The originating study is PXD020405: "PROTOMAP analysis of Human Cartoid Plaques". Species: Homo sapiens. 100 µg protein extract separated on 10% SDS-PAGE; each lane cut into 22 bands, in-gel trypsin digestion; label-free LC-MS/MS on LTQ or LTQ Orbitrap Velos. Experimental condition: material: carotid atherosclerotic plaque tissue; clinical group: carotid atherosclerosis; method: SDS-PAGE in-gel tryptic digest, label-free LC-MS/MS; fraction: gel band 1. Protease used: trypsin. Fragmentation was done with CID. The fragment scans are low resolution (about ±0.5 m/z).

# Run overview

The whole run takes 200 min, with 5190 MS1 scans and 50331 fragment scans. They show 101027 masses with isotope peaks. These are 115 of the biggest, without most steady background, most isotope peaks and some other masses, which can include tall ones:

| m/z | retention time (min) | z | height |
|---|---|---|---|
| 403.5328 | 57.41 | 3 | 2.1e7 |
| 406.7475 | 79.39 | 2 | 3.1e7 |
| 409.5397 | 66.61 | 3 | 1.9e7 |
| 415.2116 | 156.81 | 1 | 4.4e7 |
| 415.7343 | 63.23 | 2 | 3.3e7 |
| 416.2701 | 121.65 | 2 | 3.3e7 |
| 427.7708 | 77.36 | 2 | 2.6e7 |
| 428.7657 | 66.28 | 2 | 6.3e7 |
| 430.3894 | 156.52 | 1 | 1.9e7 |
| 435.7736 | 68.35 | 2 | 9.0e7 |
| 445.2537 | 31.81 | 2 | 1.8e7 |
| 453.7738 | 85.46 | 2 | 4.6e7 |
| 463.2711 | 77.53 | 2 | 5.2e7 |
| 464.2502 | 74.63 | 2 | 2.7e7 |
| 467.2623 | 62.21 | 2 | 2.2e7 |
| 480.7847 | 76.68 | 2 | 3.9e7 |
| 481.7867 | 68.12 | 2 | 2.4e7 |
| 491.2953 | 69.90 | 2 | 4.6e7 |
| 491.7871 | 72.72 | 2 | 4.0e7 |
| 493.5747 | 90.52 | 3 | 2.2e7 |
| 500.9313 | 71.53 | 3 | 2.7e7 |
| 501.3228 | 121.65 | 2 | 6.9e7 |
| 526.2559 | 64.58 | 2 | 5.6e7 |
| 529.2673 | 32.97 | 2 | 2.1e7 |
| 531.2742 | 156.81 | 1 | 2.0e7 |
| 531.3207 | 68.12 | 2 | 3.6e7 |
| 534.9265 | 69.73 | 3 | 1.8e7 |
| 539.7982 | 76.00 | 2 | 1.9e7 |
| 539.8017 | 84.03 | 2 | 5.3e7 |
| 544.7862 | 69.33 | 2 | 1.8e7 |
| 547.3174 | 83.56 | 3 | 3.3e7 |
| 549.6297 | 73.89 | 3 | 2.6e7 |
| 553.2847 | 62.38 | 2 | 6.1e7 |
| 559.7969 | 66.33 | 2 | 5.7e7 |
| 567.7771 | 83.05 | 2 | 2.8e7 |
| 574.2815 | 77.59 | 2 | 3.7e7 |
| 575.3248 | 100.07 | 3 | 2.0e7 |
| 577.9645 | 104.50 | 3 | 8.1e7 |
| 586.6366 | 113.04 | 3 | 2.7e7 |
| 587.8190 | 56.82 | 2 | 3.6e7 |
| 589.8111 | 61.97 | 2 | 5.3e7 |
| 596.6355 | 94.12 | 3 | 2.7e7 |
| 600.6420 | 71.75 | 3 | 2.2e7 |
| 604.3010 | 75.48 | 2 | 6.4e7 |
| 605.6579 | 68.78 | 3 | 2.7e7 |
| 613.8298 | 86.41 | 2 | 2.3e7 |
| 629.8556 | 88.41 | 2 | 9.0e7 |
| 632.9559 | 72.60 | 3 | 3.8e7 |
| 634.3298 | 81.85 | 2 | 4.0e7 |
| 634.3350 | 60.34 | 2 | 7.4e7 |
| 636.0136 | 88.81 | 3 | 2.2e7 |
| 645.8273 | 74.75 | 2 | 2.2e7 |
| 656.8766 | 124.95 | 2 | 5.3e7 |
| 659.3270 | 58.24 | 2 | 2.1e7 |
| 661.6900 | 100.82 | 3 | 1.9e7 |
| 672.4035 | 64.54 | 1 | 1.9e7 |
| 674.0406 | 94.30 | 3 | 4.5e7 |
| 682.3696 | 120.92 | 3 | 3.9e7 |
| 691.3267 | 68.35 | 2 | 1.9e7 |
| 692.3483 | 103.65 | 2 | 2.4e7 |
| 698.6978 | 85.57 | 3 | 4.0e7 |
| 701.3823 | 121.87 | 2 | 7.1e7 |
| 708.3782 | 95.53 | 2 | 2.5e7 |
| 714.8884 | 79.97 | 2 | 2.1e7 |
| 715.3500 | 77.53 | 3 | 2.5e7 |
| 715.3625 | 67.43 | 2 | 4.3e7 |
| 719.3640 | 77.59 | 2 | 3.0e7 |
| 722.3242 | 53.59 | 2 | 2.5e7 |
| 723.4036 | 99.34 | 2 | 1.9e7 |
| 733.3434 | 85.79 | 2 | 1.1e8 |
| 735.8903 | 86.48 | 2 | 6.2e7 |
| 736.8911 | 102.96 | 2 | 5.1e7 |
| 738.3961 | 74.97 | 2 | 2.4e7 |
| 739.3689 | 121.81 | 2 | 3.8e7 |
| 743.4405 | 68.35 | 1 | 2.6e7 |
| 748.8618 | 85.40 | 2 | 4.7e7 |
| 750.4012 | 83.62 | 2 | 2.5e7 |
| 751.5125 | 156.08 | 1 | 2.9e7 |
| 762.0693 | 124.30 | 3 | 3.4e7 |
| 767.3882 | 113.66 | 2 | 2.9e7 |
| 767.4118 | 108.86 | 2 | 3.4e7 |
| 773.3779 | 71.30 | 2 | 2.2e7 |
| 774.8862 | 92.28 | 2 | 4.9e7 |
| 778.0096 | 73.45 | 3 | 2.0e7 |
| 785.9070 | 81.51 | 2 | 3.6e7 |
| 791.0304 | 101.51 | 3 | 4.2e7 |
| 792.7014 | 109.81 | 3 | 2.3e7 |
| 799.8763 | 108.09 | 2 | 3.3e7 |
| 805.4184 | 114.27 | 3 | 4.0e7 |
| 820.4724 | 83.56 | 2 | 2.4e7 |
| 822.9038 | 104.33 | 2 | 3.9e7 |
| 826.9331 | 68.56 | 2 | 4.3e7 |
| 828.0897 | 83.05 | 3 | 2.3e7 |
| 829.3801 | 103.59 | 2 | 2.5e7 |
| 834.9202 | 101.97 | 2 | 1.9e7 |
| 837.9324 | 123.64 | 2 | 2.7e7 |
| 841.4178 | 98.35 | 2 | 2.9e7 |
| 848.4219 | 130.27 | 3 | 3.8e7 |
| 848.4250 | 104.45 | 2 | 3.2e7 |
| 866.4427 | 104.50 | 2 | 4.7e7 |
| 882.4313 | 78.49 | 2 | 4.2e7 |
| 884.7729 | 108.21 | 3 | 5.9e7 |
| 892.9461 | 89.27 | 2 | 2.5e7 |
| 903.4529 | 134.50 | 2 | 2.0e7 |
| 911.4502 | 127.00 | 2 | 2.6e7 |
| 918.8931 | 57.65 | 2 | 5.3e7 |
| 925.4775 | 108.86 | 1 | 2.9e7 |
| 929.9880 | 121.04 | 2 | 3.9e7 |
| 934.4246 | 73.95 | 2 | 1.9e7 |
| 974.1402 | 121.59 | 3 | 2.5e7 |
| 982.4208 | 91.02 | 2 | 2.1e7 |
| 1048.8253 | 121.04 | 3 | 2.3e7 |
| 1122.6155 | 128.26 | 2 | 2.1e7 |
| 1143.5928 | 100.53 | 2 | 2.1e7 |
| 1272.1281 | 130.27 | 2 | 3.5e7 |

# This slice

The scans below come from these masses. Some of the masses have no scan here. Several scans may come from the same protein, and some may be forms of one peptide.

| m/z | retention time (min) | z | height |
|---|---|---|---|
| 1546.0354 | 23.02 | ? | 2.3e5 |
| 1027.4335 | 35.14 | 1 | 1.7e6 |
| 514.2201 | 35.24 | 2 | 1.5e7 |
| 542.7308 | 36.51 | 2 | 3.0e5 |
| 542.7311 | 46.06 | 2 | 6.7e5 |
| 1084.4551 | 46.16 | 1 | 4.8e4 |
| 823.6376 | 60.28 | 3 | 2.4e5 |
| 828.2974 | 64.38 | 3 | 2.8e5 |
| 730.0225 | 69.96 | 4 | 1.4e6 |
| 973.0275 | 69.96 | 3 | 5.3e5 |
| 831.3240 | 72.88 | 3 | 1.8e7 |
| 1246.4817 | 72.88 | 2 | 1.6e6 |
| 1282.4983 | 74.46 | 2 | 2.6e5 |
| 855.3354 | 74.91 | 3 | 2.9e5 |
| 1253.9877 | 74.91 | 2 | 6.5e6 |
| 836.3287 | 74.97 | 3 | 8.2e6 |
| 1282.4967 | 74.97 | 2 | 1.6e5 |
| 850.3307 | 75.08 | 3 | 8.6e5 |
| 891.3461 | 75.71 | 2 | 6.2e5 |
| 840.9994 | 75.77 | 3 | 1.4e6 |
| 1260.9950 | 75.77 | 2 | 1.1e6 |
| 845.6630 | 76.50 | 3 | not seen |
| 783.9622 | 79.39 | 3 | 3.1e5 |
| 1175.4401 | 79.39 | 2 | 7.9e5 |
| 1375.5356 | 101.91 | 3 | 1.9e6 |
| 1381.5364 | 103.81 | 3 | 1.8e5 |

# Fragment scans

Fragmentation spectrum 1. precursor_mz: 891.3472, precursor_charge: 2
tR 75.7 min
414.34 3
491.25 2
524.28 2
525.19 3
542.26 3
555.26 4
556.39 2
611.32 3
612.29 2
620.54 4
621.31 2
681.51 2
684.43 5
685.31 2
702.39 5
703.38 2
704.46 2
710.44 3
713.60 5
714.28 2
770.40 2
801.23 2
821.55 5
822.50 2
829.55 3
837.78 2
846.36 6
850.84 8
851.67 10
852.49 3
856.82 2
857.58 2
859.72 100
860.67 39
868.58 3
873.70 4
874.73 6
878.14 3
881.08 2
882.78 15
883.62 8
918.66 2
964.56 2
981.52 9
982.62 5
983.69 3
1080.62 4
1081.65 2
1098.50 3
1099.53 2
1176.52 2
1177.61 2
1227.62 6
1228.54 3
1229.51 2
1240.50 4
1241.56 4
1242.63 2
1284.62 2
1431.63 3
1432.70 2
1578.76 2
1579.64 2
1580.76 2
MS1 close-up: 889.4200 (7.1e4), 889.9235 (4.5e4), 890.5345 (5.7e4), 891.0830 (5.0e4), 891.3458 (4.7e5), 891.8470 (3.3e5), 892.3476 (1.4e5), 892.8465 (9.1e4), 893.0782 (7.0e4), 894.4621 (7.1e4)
Fragment annotation: 882.78 is precursor-H2O++, 981.52 is y8+, 1227.62 is b10+, 821.55 is y7+, 713.60 is y12++, 702.39 is b6+, 982.62 is y8+ M+1, 555.26 is y5+, 1080.62 is y9+, 1098.50 is b9+, 1228.54 is b10+ M+1, 1431.63 is b12+, 525.19 is b5-NH3+, 542.26 is b5+, 414.34 is b4+, 491.25 is y8++, 1284.62 is b11+, 1578.76 is b13+, 524.28 is b5-H2O+, 1081.65 is y9+ M+1, 822.50 is y7+ M+1, 556.39 is y5+ M+1, 703.38 is b6+ M+1, 1099.53 is b9+ M+1, 1579.64 is b13+ M+1, 1432.70 is b12+ M+1
Candidates, best first:
1) C[Pyro-carbamidomethyl]VNGQC[Carbamidomethyl]VC[Carbamidomethyl]HEGFM[Oxidation]GK: medium, 70%
From: Tenascin (TNC, P24821), if the peptide is right

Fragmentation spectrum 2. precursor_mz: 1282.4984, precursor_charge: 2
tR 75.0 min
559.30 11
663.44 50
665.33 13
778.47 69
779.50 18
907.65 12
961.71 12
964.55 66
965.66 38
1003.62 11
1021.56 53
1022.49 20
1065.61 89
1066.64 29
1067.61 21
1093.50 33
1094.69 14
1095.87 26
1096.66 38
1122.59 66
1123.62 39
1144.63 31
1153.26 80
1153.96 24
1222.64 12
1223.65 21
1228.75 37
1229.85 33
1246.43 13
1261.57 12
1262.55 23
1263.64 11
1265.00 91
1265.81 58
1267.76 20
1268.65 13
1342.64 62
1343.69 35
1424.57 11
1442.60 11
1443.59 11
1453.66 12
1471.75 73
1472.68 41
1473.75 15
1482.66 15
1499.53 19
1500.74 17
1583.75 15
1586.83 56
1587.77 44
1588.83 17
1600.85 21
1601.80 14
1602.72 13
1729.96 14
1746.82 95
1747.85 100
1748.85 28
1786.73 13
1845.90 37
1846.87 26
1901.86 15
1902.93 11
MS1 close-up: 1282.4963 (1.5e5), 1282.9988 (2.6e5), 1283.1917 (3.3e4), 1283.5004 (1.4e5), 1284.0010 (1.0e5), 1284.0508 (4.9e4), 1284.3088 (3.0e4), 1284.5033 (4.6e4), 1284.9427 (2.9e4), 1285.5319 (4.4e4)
Fragment annotation: 1747.85 is y14+ M+1, 1746.82 is y14+, 1153.26 is y19++, 1471.75 is y12+, 778.47 is y6+, 964.55 is y7+, 1122.59 is y9+, 1342.64 is y11+, 1586.83 is y13+, 1021.56 is y8+, 663.44 is y5+, 1587.77 is y13+ M+1, 1472.68 is y12+ M+1, 1123.62 is y9+ M+1, 965.66 is y7+ M+1, 1845.90 is y15+, 1343.69 is y11+ M+1, 1093.50 is b9+, 1846.87 is y15+ M+1, 1262.55 is b11-NH3+, 1022.49 is y8+ M+1, 779.50 is y6+ M+1, 1583.75 is b14-NH3+, 1901.86 is b16+, 1094.69 is b9+ M+1, 1786.73 is b15+, 1222.64 is b10+, 1453.66 is y12-H2O+, 1261.57 is b11-H2O+, 559.30 is b5+, 1443.59 is b12+ M+1, 1442.60 is b12+, 1003.62 is y16++ or y8-H2O+, 1424.57 is b12-H2O+, 1902.93 is b16+ M+1, 1263.64 is b11-NH3+ M+1
Candidates, best first:
1) C[Carbamidomethyl]VNGQC[Carbamidomethyl]VC[Carbamidomethyl]DEGYTGE[Carbamidomethyl]DC[Carbamidomethyl]SQLR: low, 45%
2) C[Carbamidomethyl]VNGQC[Carbamidomethyl]VC[Carbamidomethyl]DE[Carbamidomethyl]GYTGEDC[Carbamidomethyl]SQLR: very low, 15%
The fragments leave the site open.
From: Tenascin (TNC, P24821), if the peptide is right

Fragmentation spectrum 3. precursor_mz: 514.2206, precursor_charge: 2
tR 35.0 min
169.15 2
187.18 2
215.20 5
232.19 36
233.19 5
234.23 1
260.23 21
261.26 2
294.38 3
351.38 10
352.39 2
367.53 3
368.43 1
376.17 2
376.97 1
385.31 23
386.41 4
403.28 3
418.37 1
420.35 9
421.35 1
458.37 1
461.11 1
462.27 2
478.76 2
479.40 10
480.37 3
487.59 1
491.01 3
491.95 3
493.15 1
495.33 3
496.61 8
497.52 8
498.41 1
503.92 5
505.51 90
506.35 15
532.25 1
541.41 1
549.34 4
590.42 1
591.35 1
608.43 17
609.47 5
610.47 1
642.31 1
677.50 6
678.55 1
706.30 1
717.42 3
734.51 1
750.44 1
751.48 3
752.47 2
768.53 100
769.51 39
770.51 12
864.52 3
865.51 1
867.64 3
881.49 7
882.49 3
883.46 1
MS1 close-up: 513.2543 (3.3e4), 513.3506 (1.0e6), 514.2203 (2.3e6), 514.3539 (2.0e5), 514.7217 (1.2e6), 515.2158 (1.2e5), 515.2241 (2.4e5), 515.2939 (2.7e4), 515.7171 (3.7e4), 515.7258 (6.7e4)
Fragment annotation: 768.53 is y6+, 505.51 is precursor-H2O++, 769.51 is y6+ M+1, 232.19 is a2+, 260.23 is b2+, 608.43 is y5+, 351.38 is y3+, 479.40 is y4+, 420.35 is b3+, 881.49 is b7+, 677.50 is b5+, 609.47 is y5+ M+1, 549.34 is b4+, 480.37 is y4+ M+1, 717.42 is b6-NH3+, 882.49 is b7+ M+1, 403.28 is b3-NH3+, 751.48 is y6-NH3+, 294.38 is y2+, 864.52 is b7-NH3+, 867.64 is y7+, 352.39 is y3+ M+1, 752.47 is y6-NH3+ M+1, 421.35 is b3+ M+1, 865.51 is b7-NH3+ M+1, 678.55 is b5+ M+1
Candidates, best first:
1) C[Carbamidomethyl]VC[Carbamidomethyl]EQGFK: high, 99%
From: Tenascin (TNC, P24821)

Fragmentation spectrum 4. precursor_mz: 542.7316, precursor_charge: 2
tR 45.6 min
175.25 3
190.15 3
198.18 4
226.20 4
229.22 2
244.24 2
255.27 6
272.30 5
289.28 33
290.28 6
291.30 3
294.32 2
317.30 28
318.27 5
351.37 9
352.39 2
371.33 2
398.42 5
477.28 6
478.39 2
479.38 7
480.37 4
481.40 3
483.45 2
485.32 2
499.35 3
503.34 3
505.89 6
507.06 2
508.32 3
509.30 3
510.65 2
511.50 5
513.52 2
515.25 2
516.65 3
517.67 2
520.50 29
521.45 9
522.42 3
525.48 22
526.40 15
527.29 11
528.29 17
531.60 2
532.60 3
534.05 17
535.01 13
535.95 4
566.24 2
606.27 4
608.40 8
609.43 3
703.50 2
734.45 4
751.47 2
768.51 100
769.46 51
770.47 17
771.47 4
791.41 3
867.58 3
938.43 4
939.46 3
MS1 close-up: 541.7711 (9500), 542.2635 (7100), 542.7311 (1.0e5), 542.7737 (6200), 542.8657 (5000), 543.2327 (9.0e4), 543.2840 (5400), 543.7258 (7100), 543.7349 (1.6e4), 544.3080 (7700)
Compared with scan 3, the neutral mass is about 57.02 Da heavier. The peaks in common include scan 3's y2+, y3+, y4+, y5+, y6+ and y7+. Shifted by that mass: scan 3's b2+ to 317.30, b3+ to 477.28, b4+ to 606.27, b5+ to 734.45, b7+ to 938.43.
Fragment annotation: 768.51 is y6+, 769.46 is y6+ M+1, 289.28 is a2+, 317.30 is b2+, 534.05 is precursor-H2O++, 351.37 is y3+, 608.40 is y5+, 479.38 is y4+, 477.28 is b3+, 734.45 is b5+, 938.43 is b7+, 606.27 is b4+, 867.58 is y7+, 609.43 is y5+ M+1, 190.15 is a1+, 791.41 is b6+, 939.46 is b7+ M+1, 294.32 is y2+, 478.39 is b3+ M+1, 352.39 is y3+ M+1
Candidates, best first:
1) [Carbamidomethyl]-C[Carbamidomethyl]VC[Carbamidomethyl]EQGFK: fairly high, 90%
From: Tenascin (TNC, P24821)

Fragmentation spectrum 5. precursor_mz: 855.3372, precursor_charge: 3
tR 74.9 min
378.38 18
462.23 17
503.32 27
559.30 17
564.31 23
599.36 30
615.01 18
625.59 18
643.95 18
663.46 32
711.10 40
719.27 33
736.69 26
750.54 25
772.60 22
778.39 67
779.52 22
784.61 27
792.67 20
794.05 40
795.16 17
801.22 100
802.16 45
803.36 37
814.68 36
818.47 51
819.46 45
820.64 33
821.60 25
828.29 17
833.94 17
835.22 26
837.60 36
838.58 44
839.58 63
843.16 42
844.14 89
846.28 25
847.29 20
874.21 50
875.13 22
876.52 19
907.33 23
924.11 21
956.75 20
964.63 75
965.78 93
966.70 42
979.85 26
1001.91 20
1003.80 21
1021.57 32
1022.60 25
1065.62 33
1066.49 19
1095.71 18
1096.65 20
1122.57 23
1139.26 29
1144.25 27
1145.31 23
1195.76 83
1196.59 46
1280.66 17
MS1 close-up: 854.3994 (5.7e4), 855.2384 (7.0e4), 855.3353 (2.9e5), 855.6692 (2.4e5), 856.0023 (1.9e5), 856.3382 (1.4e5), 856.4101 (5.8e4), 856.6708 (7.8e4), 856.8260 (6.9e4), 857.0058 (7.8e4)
Fragment annotation: 801.22 is b13++, 1195.76 is b20++, 964.63 is y8+, 778.39 is y6+, 818.47 is b7+, 874.21 is y14++, 794.05 is y13++, 1065.62 is y9+, 719.27 is b6+, 663.46 is y5+, 1139.26 is b19++, 1144.25 is y19-H2O++, 503.32 is y4+, 736.69 is y12++, 750.54 is b12++, 907.33 is y7+, 779.52 is y6+ M+1, 1003.80 is y16++, 1066.49 is y9+ M+1, 615.01 is y10++, 559.30 is b5+
Candidates, best first:
1) C[Carbamidomethyl]VNGQC[Carbamidomethyl]VC[Carbamidomethyl]DE[Carbamidomethyl]GYTGEDC[Carbamidomethyl]SQLR: very low, 35%
2) C[Carbamidomethyl]VNGQC[Carbamidomethyl]VC[Carbamidomethyl]D[Carbamidomethyl]EGYTGEDC[Carbamidomethyl]SQLR: very low, 30%
3) C[Carbamidomethyl]VNGQC[Carbamidomethyl]VC[Carbamidomethyl]DEGYTGE[Carbamidomethyl]DC[Carbamidomethyl]SQLR: very low, 5%
The fragments leave the site open.
From: Tenascin (TNC, P24821), if the peptide is right

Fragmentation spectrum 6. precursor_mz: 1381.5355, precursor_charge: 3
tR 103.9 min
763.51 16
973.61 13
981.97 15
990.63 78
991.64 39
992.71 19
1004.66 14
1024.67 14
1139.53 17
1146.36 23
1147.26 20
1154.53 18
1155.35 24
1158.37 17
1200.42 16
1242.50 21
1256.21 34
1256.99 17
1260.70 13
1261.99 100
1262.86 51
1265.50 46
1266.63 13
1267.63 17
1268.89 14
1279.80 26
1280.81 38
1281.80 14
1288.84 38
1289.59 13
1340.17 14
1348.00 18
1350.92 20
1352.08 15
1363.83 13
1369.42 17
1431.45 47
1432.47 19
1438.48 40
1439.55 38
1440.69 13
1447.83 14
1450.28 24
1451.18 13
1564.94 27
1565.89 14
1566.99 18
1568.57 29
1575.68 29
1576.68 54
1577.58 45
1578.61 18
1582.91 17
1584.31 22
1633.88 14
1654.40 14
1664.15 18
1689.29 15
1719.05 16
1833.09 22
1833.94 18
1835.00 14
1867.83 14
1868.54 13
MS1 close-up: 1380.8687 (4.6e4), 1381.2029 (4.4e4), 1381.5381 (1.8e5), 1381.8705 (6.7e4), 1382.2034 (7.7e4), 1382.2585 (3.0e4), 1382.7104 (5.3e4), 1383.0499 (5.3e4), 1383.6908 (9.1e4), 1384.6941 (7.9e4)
Fragment annotation: 1261.99 is y22++, 990.63 is y9+, 1265.50 is y11+, 991.64 is y9+ M+1, 1575.68 is y28++, 1564.94 is y14+ or b13+, 1566.99 is y28-H2O++, 763.51 is y7+, 973.61 is y9-NH3+, 1266.63 is y11+ M+1
Candidates, best first:
1) C[Carbamidomethyl]VDGQC[Carbamidomethyl]IC[Carbamidomethyl]HEGFTGLDC[Carbamidomethyl]GQHSC[Carbamidomethyl]PSDC[Carbamidomethyl]N[Deamidated]NLGQC[Carbamidomethyl]VSGR: medium, 65%
2) C[Carbamidomethyl]VDGQC[Carbamidomethyl]IC[Carbamidomethyl]HEGFTGLDC[Carbamidomethyl]GQHSC[Carbamidomethyl]PSDC[Carbamidomethyl]NN[Deamidated]LGQC[Carbamidomethyl]VSGR: very low, 20%
The fragments leave the site open.
From: Tenascin (TNC, P24821)

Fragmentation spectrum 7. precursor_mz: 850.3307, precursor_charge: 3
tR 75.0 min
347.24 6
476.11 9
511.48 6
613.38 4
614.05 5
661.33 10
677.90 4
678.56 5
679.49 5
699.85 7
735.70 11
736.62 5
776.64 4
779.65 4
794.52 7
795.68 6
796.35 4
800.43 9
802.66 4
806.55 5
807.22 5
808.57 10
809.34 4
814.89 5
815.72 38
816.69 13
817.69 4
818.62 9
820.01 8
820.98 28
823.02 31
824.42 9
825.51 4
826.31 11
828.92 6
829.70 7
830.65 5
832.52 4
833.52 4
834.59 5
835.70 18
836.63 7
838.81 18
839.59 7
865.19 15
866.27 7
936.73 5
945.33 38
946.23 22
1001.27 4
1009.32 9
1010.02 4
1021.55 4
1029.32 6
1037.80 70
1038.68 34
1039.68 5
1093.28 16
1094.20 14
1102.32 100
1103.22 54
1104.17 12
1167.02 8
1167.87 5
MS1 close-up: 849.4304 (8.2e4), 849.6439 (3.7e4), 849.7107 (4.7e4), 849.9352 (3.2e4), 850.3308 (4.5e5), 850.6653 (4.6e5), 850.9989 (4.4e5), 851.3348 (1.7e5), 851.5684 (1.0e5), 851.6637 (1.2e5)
Fragment annotation: 1102.32 is y19++, 1037.80 is y18++, 815.72 is y14++, 945.33 is y16++, 865.19 is y15++, 735.70 is y13++, 661.33 is b5+ or y5-H2O+, 476.11 is b3+, 800.43 is b13++, 1009.32 is y17++, 794.52 is y6+, 347.24 is b2+, 828.92 is b14++, 679.49 is y5+, 677.90 is y12++, 1021.55 is y9+, 613.38 is y11++
Candidates, best first:
1) C[Carbamidomethyl]E[Carbamidomethyl]EGQC[Carbamidomethyl]VC[Carbamidomethyl]DEGFAGVDC[Carbamidomethyl]SEKR: low, 45%
2) [Carbamidomethyl]-C[Carbamidomethyl]EEGQC[Carbamidomethyl]VC[Carbamidomethyl]DEGFAGVDC[Carbamidomethyl]SEKR: low, 40%
The fragments leave the site open.
From: Tenascin (TNC, P24821)

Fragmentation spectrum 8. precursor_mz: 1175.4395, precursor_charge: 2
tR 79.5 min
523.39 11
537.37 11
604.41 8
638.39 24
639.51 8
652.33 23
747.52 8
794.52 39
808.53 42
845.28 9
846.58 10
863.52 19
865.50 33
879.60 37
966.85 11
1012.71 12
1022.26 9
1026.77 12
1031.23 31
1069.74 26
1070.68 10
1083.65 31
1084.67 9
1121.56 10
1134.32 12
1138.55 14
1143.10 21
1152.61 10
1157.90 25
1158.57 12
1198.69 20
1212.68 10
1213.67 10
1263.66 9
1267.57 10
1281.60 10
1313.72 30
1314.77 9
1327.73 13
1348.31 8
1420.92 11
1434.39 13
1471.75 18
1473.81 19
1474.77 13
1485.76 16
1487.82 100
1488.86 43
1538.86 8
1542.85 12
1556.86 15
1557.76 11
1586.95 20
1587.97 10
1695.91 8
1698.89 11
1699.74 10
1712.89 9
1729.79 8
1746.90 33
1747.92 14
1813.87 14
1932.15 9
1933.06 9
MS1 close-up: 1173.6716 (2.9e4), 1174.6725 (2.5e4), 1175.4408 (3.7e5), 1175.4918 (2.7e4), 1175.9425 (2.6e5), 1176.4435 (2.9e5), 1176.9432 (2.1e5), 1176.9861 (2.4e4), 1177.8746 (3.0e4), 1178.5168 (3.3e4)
Fragment annotation: 1487.82 is y13+, 1488.86 is y13+ M+1, 794.52 is y7+, 865.50 is y8+, 1746.90 is y15+, 1031.23 is y18++, 1313.72 is y12+, 1069.74 is y10+, 638.39 is y5+, 1198.69 is y11+, 1586.95 is y14+, 863.52 is b7+, 1485.76 is b12+, 1556.86 is b13+, 1747.92 is y15+ M+1, 1012.71 is y9+, 966.85 is y17++, 523.39 is y4+, 1557.76 is b13+ M+1, 1070.68 is y10+ M+1, 1152.61 is b9+, 846.58 is b7-NH3+, 1281.60 is b10+, 1587.97 is y14+ M+1, 1314.77 is y12+ M+1, 1263.66 is b10-H2O+, 1022.26 is y18-H2O++, 1712.89 is b15+, 747.52 is b6-NH3+, 639.51 is y5+ M+1, 1729.79 is y15-NH3+, 604.41 is b5+, 1538.86 is b13-H2O+
Candidates, best first:
1) C[Carbamidomethyl]EEGQC[Carbamidomethyl]VC[Propionamide]DEGFAGVDC[Carbamidomethyl]SEK: fairly high, 90%
From: Tenascin (TNC, P24821)

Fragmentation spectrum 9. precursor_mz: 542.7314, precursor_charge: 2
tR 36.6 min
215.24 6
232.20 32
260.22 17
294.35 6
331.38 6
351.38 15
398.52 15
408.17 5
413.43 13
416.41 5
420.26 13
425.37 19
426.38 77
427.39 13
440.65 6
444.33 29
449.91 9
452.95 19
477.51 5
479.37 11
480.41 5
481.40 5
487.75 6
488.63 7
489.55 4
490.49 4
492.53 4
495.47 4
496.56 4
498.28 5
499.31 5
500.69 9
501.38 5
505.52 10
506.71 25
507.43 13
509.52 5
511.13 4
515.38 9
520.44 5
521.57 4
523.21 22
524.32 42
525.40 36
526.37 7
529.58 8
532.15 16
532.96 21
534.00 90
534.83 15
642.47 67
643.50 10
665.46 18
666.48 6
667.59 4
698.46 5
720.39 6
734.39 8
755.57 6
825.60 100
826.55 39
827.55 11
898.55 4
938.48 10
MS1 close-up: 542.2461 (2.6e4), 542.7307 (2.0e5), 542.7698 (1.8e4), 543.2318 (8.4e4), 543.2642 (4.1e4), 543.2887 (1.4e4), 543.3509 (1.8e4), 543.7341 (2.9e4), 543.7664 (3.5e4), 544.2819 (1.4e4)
Same precursor as scan 4, but 9 min earlier. A modification may sit on another residue here, which would move the fragments between the two sites. The peaks in common include scan 4's b5+, b7+, y2+, y3+ and y4+.
Fragment annotation: 825.60 is y6+, 534.00 is precursor-H2O++, 826.55 is y6+ M+1, 232.20 is a2+, 665.46 is y5+, 260.22 is b2+, 351.38 is y3+, 420.26 is b3+, 413.43 is y6++, 479.37 is y4+, 938.48 is b7+, 734.39 is b5+, 666.48 is y5+ M+1, 294.35 is y2+, 480.41 is y4+ M+1
Candidates, best first:
1) C[Carbamidomethyl]VC[Carbamidomethyl]E[Carbamidomethyl]QGFK: fairly high, 90%
From: Tenascin (TNC, P24821)

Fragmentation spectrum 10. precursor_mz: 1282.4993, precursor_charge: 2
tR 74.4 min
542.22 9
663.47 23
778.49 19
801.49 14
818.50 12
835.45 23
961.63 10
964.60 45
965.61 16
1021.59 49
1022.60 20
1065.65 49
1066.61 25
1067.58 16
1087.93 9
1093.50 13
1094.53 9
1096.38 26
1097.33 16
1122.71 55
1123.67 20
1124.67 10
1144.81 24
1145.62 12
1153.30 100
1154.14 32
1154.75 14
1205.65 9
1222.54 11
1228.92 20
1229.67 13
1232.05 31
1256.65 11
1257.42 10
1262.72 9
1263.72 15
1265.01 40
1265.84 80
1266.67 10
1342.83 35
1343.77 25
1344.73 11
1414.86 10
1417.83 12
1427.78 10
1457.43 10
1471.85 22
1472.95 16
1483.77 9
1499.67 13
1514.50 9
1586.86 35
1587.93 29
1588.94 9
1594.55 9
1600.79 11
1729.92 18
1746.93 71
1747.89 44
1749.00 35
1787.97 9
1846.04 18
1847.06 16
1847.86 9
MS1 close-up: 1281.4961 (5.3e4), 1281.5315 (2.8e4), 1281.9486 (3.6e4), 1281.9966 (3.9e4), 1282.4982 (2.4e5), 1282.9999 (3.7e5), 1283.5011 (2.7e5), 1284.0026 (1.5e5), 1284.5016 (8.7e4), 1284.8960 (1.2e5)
Fragment annotation: 1153.30 is y19++, 1746.93 is y14+, 1122.71 is y9+, 1065.65 is a9+, 1021.59 is y8+, 964.60 is y7+, 1747.89 is y14+ M+1, 1586.86 is y13+, 1342.83 is y11+, 1587.93 is y13+ M+1, 1096.38 is y18++, 1343.77 is y11+ M+1, 835.45 is y6+, 663.47 is y5+, 1471.85 is y12+, 1022.60 is y8+ M+1, 1123.67 is y9+ M+1, 1729.92 is b15+ or y14-NH3+, 1846.04 is y15+, 965.61 is y7+ M+1, 1847.06 is y15+ M+1, 1472.95 is y12+ M+1, 801.49 is b7-NH3+, 1093.50 is b9+, 818.50 is b7+, 1600.79 is b14+, 1222.54 is b10+, 961.63 is b8-NH3+, 1094.53 is b9+ M+1, 1205.65 is b10-NH3+, 1262.72 is b11-NH3+
Candidates, best first:
1) C[Carbamidomethyl]VNGQC[Carbamidomethyl]VC[Carbamidomethyl]DEGYTGED[Carbamidomethyl]C[Carbamidomethyl]SQLR: very low, 35%
2) C[Carbamidomethyl]VNGQC[Carbamidomethyl]VC[Carbamidomethyl]DEGYTGE[Carbamidomethyl]DC[Carbamidomethyl]SQLR: very low, 15%
3) C[Carbamidomethyl]VNGQC[Carbamidomethyl]VC[Carbamidomethyl]DE[Carbamidomethyl]GYTGEDC[Carbamidomethyl]SQLR: very low, 10%
The fragments leave the site open.
From: Tenascin (TNC, P24821), if the peptide is right

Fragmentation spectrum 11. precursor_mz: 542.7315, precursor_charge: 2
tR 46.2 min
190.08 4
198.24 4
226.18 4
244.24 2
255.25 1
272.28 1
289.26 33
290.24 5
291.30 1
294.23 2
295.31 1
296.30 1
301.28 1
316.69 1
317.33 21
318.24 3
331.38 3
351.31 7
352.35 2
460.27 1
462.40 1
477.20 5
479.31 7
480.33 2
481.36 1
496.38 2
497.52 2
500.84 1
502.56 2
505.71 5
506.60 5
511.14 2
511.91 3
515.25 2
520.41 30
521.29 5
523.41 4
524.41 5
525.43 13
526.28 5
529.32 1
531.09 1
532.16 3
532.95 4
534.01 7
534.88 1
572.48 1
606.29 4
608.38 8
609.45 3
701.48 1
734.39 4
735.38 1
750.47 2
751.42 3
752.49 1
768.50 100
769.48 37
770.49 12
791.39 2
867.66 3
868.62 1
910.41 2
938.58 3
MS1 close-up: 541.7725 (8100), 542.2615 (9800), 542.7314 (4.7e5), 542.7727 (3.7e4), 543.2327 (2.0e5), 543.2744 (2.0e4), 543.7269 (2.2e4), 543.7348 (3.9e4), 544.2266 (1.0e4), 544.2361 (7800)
Same precursor as scan 4. Shared peaks include that scan's b5+, b6+, b7+, y2+, y3+, y4+, y5+ and y6+.
Fragment annotation: 768.50 is y6+, 769.48 is y6+ M+1, 289.26 is a2+, 317.33 is b2+, 608.38 is y5+, 534.01 is precursor-H2O++, 351.31 is y3+, 479.31 is y4+, 477.20 is b3+, 734.39 is b5+, 606.29 is b4+, 190.08 is a1+, 751.42 is y6-NH3+, 609.45 is y5+ M+1, 938.58 is b7+, 910.41 is a7+, 791.39 is b6+, 294.23 is y2+, 480.33 is y4+ M+1, 352.35 is y3+ M+1, 752.49 is y6-NH3+ M+1, 735.38 is b5+ M+1
Candidates, best first:
1) [Carbamidomethyl]-C[Carbamidomethyl]VC[Carbamidomethyl]EQGFK: fairly high, 90%
From: Tenascin (TNC, P24821)

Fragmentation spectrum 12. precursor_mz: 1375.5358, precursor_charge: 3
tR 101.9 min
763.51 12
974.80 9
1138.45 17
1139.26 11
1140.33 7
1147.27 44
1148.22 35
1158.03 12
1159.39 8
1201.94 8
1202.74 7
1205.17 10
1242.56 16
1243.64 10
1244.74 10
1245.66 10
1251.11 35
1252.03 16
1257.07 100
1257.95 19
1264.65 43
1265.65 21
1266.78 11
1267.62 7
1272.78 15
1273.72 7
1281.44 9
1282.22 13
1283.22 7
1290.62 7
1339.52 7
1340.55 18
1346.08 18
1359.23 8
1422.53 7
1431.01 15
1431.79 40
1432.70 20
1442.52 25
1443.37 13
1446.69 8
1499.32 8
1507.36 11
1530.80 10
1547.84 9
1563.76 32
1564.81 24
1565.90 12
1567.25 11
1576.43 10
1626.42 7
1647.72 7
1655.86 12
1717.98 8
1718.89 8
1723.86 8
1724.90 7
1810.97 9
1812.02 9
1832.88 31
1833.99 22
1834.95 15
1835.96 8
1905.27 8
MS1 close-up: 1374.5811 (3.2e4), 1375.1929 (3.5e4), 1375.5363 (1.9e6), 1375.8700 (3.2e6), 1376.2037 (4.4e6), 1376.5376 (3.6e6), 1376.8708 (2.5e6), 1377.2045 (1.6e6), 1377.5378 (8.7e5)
Fragment annotation: no assignments
Candidates, best first: unidentified

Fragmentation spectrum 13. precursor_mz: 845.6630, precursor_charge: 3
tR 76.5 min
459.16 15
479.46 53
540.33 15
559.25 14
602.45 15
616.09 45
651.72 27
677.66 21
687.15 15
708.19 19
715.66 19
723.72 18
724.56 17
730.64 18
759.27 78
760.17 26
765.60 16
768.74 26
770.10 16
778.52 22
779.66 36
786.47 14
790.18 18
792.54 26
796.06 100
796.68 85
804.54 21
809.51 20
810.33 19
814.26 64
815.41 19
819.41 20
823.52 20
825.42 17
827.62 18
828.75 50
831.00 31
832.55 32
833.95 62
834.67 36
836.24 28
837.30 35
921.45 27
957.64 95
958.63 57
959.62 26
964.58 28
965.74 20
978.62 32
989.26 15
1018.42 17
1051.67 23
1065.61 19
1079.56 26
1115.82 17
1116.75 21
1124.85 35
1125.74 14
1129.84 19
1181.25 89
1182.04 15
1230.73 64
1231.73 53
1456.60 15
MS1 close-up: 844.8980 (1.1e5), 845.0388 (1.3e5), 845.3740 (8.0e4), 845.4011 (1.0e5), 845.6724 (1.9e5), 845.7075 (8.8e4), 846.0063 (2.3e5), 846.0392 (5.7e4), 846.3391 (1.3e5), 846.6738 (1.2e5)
Fragment annotation: 1181.25 is b20++, 1124.85 is y19++ or b19++, 964.58 is y8+, 778.52 is y6+, 965.74 is y8+ M+1, 708.19 is y12++, 1065.61 is y9+, 765.60 is y13++, 459.16 is b4+, 989.26 is b8-NH3+, 559.25 is a5+, 786.47 is b13++
Candidates, best first:
1) [Formyl]-C[Carbamidomethyl]VNGQC[Carbamidomethyl]VC[Carbamidomethyl]DEGYTGEDC[Carbamidomethyl]SQLR: very low, 35%
From: Tenascin (TNC, P24821), if the peptide is right

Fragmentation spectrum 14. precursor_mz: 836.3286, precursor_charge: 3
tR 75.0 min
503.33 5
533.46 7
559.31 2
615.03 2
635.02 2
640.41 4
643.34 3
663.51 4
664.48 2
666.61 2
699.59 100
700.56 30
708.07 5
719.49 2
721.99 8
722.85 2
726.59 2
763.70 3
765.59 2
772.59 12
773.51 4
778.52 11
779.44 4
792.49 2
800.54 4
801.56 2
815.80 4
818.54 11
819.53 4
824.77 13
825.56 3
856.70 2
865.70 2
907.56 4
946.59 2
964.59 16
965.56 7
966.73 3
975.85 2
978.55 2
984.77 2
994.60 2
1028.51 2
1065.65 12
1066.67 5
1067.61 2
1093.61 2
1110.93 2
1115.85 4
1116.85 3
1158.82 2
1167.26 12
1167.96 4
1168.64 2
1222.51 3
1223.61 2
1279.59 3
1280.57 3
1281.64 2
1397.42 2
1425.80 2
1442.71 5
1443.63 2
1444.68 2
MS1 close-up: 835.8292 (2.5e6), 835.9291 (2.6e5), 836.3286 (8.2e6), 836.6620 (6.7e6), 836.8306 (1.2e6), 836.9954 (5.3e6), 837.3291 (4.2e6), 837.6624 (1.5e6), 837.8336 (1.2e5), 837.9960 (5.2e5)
Fragment annotation: 964.59 is y8+, 1167.26 is b20++, 772.59 is b13++, 1065.65 is y9+, 778.52 is y6+, 818.54 is b7+, 721.99 is b12++, 533.46 is y9++, 965.56 is y8+ M+1, 1442.71 is b12+, 1066.67 is y9+ M+1, 708.07 is y12++, 907.56 is y7+, 779.44 is y6+ M+1, 663.51 is y5+, 819.53 is b7+ M+1, 640.41 is b11++, 800.54 is b7-H2O+, 1279.59 is b11+, 1222.51 is b10+, 1280.57 is b11+ M+1, 643.34 is y11++, 1093.61 is b9+, 559.31 is b5+, 1443.63 is b12+ M+1, 615.03 is y10++, 765.59 is y13++, 978.55 is b8+, 946.59 is y8-H2O+, 719.49 is b6+, 664.48 is y5+ M+1, 1223.61 is b10+ M+1
Candidates, best first:
1) C[Carbamidomethyl]VNGQC[Carbamidomethyl]VC[Carbamidomethyl]DEGYTGEDC[Carbamidomethyl]SQLR: high, 99%
From: Tenascin (TNC, P24821)

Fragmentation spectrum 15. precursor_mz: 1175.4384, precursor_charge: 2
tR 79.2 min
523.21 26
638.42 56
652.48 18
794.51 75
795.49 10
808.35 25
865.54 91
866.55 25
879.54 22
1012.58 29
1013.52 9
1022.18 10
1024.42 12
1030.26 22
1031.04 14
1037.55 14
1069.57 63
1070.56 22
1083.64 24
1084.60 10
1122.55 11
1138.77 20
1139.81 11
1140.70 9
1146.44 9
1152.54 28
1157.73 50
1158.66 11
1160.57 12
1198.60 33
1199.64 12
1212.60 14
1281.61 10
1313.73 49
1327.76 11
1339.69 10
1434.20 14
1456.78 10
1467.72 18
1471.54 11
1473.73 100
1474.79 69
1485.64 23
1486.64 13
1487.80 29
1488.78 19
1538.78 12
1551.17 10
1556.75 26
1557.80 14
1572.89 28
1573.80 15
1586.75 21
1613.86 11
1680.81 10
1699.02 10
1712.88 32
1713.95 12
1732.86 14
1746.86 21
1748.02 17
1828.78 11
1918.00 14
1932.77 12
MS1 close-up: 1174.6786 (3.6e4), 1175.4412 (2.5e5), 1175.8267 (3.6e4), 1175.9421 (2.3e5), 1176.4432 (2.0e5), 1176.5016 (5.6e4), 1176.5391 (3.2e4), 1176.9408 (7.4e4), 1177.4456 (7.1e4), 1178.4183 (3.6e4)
Same precursor as scan 8 and at about the same time. A modification may sit on another residue here, which would move the fragments between the two sites. The peaks in common include scan 8's y5+, y7+, y8+, y9+, y10+, y11+, y12+ and y15+.
Fragment annotation: 1473.73 is y13+, 865.54 is y8+, 794.51 is y7+, 1474.79 is y13+ M+1, 1069.57 is y10+, 638.42 is y5+, 1313.73 is y12+, 1198.60 is y11+, 1712.88 is b15+, 1012.58 is y9+, 1152.54 is b9+, 1572.89 is y14+, 1556.75 is b13+, 866.55 is y8+ M+1, 1485.64 is b12+, 1070.56 is y10+ M+1, 1746.86 is y15+, 1467.72 is b12-H2O+, 1748.02 is y15+ M+1, 1573.80 is y14+ M+1, 1557.80 is b13+ M+1, 1037.55 is b8+, 1486.64 is b12+ M+1, 1199.64 is y11+ M+1, 1538.78 is b13-H2O+, 1713.95 is b15+ M+1, 1613.86 is b14+, 795.49 is y7+ M+1, 1281.61 is b10+, 1022.18 is y18-H2O++, 1013.52 is y9+ M+1
Candidates, best first:
1) C[Carbamidomethyl]EEGQC[Propionamide]VC[Carbamidomethyl]DEGFAGVDC[Carbamidomethyl]SEK: fairly high, 90%
From: Tenascin (TNC, P24821)

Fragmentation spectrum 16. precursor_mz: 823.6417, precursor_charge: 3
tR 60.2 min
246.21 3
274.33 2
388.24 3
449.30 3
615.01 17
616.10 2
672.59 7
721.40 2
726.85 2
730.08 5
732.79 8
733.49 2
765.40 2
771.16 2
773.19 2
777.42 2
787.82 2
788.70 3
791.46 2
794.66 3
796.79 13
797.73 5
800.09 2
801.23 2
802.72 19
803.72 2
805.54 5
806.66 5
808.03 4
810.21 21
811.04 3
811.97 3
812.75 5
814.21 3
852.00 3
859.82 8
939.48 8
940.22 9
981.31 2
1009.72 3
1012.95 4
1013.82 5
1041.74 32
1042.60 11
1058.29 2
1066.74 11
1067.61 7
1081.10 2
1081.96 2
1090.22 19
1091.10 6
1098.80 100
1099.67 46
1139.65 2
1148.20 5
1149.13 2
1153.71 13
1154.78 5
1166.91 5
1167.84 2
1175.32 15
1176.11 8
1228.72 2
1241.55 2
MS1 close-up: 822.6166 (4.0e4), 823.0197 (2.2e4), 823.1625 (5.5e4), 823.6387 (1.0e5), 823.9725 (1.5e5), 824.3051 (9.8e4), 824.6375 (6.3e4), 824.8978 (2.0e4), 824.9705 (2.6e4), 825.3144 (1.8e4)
Fragment annotation: 1098.80 is y18++, 1041.74 is y17++, 810.21 is b14++ or y13++, 1090.22 is b18++ or y18-NH3++, 615.01 is y10++, 939.48 is y15++, 730.08 is y12++, 388.24 is b3+, 246.21 is a2+, 1241.55 is b10+, 721.40 is y5+
Candidates, best first:
1) C[Propionamide]VNGM[Oxidation]C[Carbamidomethyl]VC[Carbamidomethyl]DDGYTGEDC[Carbamidomethyl]RDR: medium, 75%
From: Tenascin (TNC, P24821), if the peptide is right

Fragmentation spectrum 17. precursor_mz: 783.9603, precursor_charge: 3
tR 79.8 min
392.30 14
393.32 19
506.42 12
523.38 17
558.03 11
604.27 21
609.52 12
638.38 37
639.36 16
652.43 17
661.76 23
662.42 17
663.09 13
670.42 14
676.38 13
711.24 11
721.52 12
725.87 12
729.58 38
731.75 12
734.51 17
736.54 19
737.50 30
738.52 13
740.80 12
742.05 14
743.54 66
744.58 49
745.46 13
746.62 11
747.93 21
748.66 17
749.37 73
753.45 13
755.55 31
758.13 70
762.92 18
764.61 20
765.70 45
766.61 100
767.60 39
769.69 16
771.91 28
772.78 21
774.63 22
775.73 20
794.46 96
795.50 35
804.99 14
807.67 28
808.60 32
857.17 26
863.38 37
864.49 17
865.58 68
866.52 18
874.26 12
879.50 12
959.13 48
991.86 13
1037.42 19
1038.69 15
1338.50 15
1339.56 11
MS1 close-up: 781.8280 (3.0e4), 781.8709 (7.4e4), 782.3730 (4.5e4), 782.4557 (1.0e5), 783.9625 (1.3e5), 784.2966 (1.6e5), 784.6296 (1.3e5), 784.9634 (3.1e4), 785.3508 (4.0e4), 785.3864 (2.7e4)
Same neutral mass as scan 15, in a different charge state. A modification may sit on another residue here, which would move the fragments between the two sites. Recurring here: scan 15's b8+, y5+, y7+ and y8+.
Fragment annotation: 794.46 is y7+, 865.58 is y8+, 743.54 is b12++, 863.38 is b7+, 638.38 is y5+, 795.50 is y7+ M+1, 737.50 is y6+, 807.67 is b14++, 857.17 is b15++, 604.27 is b5+, 1037.42 is b8+, 866.52 is y8+ M+1, 734.51 is b12-H2O++, 523.38 is y4+, 864.49 is b7+ M+1, 639.36 is y5+ M+1, 1338.50 is b11+, 738.52 is y6+ M+1, 874.26 is y15++, 1339.56 is b11+ M+1
Candidates, best first:
1) C[Carbamidomethyl]EEGQC[Carbamidomethyl]VC[Propionamide]DEGFAGVDC[Carbamidomethyl]SEK: fairly high, 85%
From: Tenascin (TNC, P24821)

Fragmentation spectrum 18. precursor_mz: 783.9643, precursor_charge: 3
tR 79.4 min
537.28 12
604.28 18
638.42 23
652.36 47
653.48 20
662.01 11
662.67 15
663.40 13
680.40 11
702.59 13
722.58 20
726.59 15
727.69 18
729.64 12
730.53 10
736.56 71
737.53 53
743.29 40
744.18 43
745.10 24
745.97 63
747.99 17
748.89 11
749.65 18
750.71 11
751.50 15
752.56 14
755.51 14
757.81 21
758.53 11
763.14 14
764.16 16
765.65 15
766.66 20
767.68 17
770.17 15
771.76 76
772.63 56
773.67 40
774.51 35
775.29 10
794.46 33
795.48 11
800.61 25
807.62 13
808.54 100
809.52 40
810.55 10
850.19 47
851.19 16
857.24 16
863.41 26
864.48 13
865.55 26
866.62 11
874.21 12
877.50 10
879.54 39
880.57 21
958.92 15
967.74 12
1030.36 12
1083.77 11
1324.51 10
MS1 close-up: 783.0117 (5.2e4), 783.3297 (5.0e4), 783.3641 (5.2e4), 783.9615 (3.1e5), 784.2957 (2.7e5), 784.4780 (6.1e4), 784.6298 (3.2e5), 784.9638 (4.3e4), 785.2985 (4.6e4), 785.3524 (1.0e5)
The same precursor as scan 17 and at about the same time. A modification may sit on another residue here, which would move the fragments between the two sites. The peaks in common include that scan's b5+, b7+ and y15++.
Fragment annotation: 808.54 is y7+, 771.76 is b13++, 736.56 is b12++, 850.19 is b15++, 652.36 is y5+, 744.18 is y13++, 809.52 is y7+ M+1, 879.54 is y8+, 863.41 is b7+, 800.61 is b14++, 880.57 is y8+ M+1, 653.48 is y5+ M+1, 604.28 is b5+, 764.16 is b6+, 751.50 is y6+, 864.48 is b7+ M+1, 874.21 is y15++, 537.28 is y4+, 1083.77 is y10+, 1324.51 is b11+
Candidates, best first:
1) C[Carbamidomethyl]EEGQC[Carbamidomethyl]VC[Carbamidomethyl]DEGFAGVDC[Propionamide]SEK: medium, 65%
From: Tenascin (TNC, P24821), if the peptide is right

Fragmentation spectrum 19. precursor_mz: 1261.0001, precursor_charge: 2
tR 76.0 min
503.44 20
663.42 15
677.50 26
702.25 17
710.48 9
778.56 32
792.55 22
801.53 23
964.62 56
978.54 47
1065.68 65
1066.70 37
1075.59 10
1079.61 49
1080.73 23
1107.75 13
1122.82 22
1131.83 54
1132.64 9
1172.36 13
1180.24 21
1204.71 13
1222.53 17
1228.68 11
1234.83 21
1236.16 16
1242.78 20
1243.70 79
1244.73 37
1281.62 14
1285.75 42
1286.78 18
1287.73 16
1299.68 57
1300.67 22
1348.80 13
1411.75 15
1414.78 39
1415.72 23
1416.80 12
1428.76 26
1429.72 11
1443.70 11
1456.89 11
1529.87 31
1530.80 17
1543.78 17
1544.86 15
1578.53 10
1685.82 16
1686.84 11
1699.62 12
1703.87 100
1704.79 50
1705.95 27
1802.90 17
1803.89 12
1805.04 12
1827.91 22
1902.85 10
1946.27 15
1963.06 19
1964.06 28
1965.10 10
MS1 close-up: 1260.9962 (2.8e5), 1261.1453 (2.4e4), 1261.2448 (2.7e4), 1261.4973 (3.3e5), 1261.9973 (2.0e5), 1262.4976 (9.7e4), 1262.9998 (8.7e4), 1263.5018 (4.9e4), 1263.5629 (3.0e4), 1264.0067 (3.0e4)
Fragment annotation: no assignments
Candidates, best first: unassigned

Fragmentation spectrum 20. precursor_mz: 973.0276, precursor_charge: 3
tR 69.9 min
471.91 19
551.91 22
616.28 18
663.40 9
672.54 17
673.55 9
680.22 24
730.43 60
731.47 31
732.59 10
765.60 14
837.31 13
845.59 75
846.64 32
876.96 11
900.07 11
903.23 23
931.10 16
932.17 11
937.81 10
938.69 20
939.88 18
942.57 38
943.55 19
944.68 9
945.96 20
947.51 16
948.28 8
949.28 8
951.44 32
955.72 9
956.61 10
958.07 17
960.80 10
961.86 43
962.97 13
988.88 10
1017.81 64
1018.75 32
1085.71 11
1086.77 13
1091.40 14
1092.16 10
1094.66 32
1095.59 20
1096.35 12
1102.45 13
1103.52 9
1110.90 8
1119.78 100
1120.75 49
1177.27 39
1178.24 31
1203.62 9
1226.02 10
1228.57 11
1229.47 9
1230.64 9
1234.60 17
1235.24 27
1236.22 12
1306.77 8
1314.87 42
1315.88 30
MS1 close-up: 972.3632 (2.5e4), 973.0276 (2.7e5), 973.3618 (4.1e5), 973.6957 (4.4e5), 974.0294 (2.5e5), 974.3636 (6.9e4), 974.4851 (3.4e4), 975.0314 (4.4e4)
Fragment annotation: 1119.78 is y21++, 845.59 is y8+ or y15++, 1017.81 is y19++, 730.43 is y7+, 1314.87 is y24++, 1177.27 is y22++, 942.57 is y9+, 1094.66 is b19++, 731.47 is y7+ M+1, 680.22 is b5+, 903.23 is y16++, 551.91 is y10++, 938.69 is y17++, 471.91 is y9++, 943.55 is y9+ M+1, 1234.60 is y23++, 672.54 is y12++, 1091.40 is y20++, 765.60 is y14++, 1102.45 is y10+, 876.96 is y24+++, 1228.57 is b11+, 1103.52 is y10+ M+1, 1229.47 is b11+ M+1
Candidates, best first:
1) C[Carbamidomethyl]EC[Carbamidomethyl]DDGFTGADC[Carbamidomethyl]GELKC[Carbamidomethyl]PN[Deamidated]GC[Carbamidomethyl]SGHGR: fairly high, 90%
From: Tenascin (TNC, P24821)

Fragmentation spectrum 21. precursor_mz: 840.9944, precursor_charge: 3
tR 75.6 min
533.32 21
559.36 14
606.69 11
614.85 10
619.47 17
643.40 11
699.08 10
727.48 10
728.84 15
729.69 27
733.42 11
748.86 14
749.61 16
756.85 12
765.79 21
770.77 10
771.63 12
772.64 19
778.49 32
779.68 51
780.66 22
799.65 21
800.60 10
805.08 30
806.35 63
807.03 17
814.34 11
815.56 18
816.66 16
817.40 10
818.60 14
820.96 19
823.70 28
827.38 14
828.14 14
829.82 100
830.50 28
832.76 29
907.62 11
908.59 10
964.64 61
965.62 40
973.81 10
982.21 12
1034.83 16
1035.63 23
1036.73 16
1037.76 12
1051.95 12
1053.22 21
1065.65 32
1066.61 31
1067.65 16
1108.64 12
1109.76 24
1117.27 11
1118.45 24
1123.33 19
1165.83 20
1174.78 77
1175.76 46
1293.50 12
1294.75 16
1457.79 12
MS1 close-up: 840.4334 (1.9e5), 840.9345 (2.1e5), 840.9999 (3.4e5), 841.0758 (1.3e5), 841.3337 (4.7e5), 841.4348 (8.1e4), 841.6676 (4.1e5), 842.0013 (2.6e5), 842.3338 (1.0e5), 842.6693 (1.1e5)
Against scan 14, the neutral mass is about 14.00 Da heavier. Shared peaks include that scan's b5+, y6+, y7+, y8+, y9+, y10++, y11++ and y13++. Shifted by that mass, divided by the ion's charge: scan 14's b6+ to 733.42, b11+ to 1293.50, b12++ to 728.84, b13++ to 779.68.
Fragment annotation: 964.64 is y8+, 779.68 is b13++, 965.62 is y8+ M+1, 778.49 is y6+, 1065.65 is y9+, 765.79 is y13++, 815.56 is b7-NH3+, 728.84 is b12++, 559.36 is b5+, 1293.50 is b11+, 982.21 is y16++, 733.42 is b6+, 643.40 is y11++, 907.62 is y7+, 614.85 is y10++
Candidates, best first:
1) C[Carbamidomethyl]VNGQC[Propionamide]VC[Carbamidomethyl]DEGYTGEDC[Carbamidomethyl]SQLR: fairly high, 85%
From: Tenascin (TNC, P24821)

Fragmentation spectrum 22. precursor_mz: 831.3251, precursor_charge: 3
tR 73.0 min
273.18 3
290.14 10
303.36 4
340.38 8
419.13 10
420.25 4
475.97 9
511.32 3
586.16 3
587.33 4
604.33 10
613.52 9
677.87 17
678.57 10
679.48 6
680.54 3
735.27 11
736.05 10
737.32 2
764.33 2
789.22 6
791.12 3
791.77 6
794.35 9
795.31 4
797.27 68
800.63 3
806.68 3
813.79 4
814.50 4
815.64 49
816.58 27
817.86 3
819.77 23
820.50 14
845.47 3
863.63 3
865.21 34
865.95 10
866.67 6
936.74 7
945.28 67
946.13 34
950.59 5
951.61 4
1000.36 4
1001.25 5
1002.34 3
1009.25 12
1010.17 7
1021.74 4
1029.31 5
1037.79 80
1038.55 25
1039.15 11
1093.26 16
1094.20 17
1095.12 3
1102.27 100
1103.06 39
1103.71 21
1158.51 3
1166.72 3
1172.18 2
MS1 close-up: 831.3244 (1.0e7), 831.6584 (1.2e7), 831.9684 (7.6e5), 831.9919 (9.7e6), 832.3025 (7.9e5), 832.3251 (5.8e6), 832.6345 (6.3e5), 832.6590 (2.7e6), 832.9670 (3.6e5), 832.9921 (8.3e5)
Compared with scan 8, the neutral mass is about 142.09 Da heavier. Recurring here: scan 8's b5+. Moved by the same mass, divided by the ion's charge: that scan's y17++ to 1037.79 (y18++ here), y18++ to 1102.27 (y19++ here).
Fragment annotation: 1102.27 is y19++, 1037.79 is y18++, 945.28 is y16++, 815.64 is y14++, 865.21 is y15++, 677.87 is y12++, 1093.26 is y19-H2O++, 1009.25 is y17++, 735.27 is y13++ or y19+++, 604.33 is b5+, 419.13 is b3+, 290.14 is b2+, 613.52 is y11++, 794.35 is y6+, 475.97 is y8++ or b4+, 340.38 is y5++, 950.59 is y8+, 795.31 is y6+ M+1, 303.36 is y2+, 951.61 is y8+ M+1, 1166.72 is y20++, 586.16 is b5-H2O+, 511.32 is y9++, 764.33 is b6+
Candidates, best first:
1) C[Carbamidomethyl]EEGQC[Carbamidomethyl]VC[Carbamidomethyl]DEGFAGVDC[Carbamidomethyl]SEKR: high, 99%
From: Tenascin (TNC, P24821)

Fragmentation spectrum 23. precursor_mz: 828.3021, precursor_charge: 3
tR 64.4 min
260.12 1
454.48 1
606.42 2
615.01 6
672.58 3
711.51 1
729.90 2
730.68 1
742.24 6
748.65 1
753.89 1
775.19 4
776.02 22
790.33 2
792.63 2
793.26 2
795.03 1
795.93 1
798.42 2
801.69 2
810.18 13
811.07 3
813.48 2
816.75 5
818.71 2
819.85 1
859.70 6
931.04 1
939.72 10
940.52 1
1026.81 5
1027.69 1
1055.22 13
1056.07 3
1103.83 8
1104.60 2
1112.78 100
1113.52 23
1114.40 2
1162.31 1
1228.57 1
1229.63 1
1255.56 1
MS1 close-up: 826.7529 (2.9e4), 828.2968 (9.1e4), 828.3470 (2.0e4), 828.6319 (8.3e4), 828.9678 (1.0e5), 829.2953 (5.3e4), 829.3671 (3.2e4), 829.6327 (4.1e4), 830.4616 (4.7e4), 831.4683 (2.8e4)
Fragment annotation: no assignments
Candidates, best first: none found

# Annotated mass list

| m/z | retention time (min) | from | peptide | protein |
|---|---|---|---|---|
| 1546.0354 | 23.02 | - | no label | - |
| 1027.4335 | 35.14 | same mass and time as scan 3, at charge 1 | C[Carbamidomethyl]VC[Carbamidomethyl]EQGFK | TNC |
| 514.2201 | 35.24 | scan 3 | C[Carbamidomethyl]VC[Carbamidomethyl]EQGFK | TNC |
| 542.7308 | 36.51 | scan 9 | C[Carbamidomethyl]VC[Carbamidomethyl]E[Carbamidomethyl]QGFK | TNC |
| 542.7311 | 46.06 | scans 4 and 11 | [Carbamidomethyl]-C[Carbamidomethyl]VC[Carbamidomethyl]EQGFK | TNC |
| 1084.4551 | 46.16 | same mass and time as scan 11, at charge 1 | [Carbamidomethyl]-C[Carbamidomethyl]VC[Carbamidomethyl]EQGFK | TNC |
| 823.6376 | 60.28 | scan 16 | C[Propionamide]VNGM[Oxidation]C[Carbamidomethyl]VC[Carbamidomethyl]DDGYTGEDC[Carbamidomethyl]RDR (uncertain) | TNC, if the peptide is right |
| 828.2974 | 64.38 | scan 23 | no label | - |
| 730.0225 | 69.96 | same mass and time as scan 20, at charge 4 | C[Carbamidomethyl]EC[Carbamidomethyl]DDGFTGADC[Carbamidomethyl]GELKC[Carbamidomethyl]PN[Deamidated]GC[Carbamidomethyl]SGHGR | TNC |
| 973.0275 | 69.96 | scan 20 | C[Carbamidomethyl]EC[Carbamidomethyl]DDGFTGADC[Carbamidomethyl]GELKC[Carbamidomethyl]PN[Deamidated]GC[Carbamidomethyl]SGHGR | TNC |
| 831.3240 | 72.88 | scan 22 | C[Carbamidomethyl]EEGQC[Carbamidomethyl]VC[Carbamidomethyl]DEGFAGVDC[Carbamidomethyl]SEKR | TNC |
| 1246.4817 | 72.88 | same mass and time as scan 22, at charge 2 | C[Carbamidomethyl]EEGQC[Carbamidomethyl]VC[Carbamidomethyl]DEGFAGVDC[Carbamidomethyl]SEKR | TNC |
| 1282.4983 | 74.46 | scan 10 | C[Carbamidomethyl]VNGQC[Carbamidomethyl]VC[Carbamidomethyl]DEGYTGED[Carbamidomethyl]C[Carbamidomethyl]SQLR (only a guess) | TNC, if the peptide is right |
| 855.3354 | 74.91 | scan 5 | C[Carbamidomethyl]VNGQC[Carbamidomethyl]VC[Carbamidomethyl]DE[Carbamidomethyl]GYTGEDC[Carbamidomethyl]SQLR (only a guess) | TNC, if the peptide is right |
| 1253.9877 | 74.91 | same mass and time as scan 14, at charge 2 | C[Carbamidomethyl]VNGQC[Carbamidomethyl]VC[Carbamidomethyl]DEGYTGEDC[Carbamidomethyl]SQLR | TNC |
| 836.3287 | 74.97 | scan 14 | C[Carbamidomethyl]VNGQC[Carbamidomethyl]VC[Carbamidomethyl]DEGYTGEDC[Carbamidomethyl]SQLR | TNC |
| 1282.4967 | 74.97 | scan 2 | C[Carbamidomethyl]VNGQC[Carbamidomethyl]VC[Carbamidomethyl]DEGYTGE[Carbamidomethyl]DC[Carbamidomethyl]SQLR (only a guess) | TNC, if the peptide is right |
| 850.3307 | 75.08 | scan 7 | C[Carbamidomethyl]E[Carbamidomethyl]EGQC[Carbamidomethyl]VC[Carbamidomethyl]DEGFAGVDC[Carbamidomethyl]SEKR (site uncertain) | TNC |
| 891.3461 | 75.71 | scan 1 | C[Pyro-carbamidomethyl]VNGQC[Carbamidomethyl]VC[Carbamidomethyl]HEGFM[Oxidation]GK (uncertain) | TNC, if the peptide is right |
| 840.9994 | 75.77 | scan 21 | C[Carbamidomethyl]VNGQC[Propionamide]VC[Carbamidomethyl]DEGYTGEDC[Carbamidomethyl]SQLR | TNC |
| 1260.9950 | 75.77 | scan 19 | no label | - |
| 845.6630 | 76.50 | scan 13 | [Formyl]-C[Carbamidomethyl]VNGQC[Carbamidomethyl]VC[Carbamidomethyl]DEGYTGEDC[Carbamidomethyl]SQLR (only a guess) | TNC, if the peptide is right |
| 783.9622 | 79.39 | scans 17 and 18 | C[Carbamidomethyl]EEGQC[Carbamidomethyl]VC[Propionamide]DEGFAGVDC[Carbamidomethyl]SEK | TNC |
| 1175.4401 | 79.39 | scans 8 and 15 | C[Carbamidomethyl]EEGQC[Carbamidomethyl]VC[Propionamide]DEGFAGVDC[Carbamidomethyl]SEK | TNC |
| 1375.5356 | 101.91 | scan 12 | no label | - |
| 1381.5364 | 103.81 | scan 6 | C[Carbamidomethyl]VDGQC[Carbamidomethyl]IC[Carbamidomethyl]HEGFTGLDC[Carbamidomethyl]GQHSC[Carbamidomethyl]PSDC[Carbamidomethyl]N[Deamidated]NLGQC[Carbamidomethyl]VSGR (site uncertain) | TNC |

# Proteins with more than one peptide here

- Scans 3, 4, 6, 7, 8, 9, 11, 14, 15, 17, 20, 21 and 22: 6 peptides of Tenascin (TNC, P24821). These scans cover residues 356-376, 392-438, 454-461 and 573-608 of its 2201 residues. Scans 1, 2, 5, 10, 13, 16 and 18 may belong here too.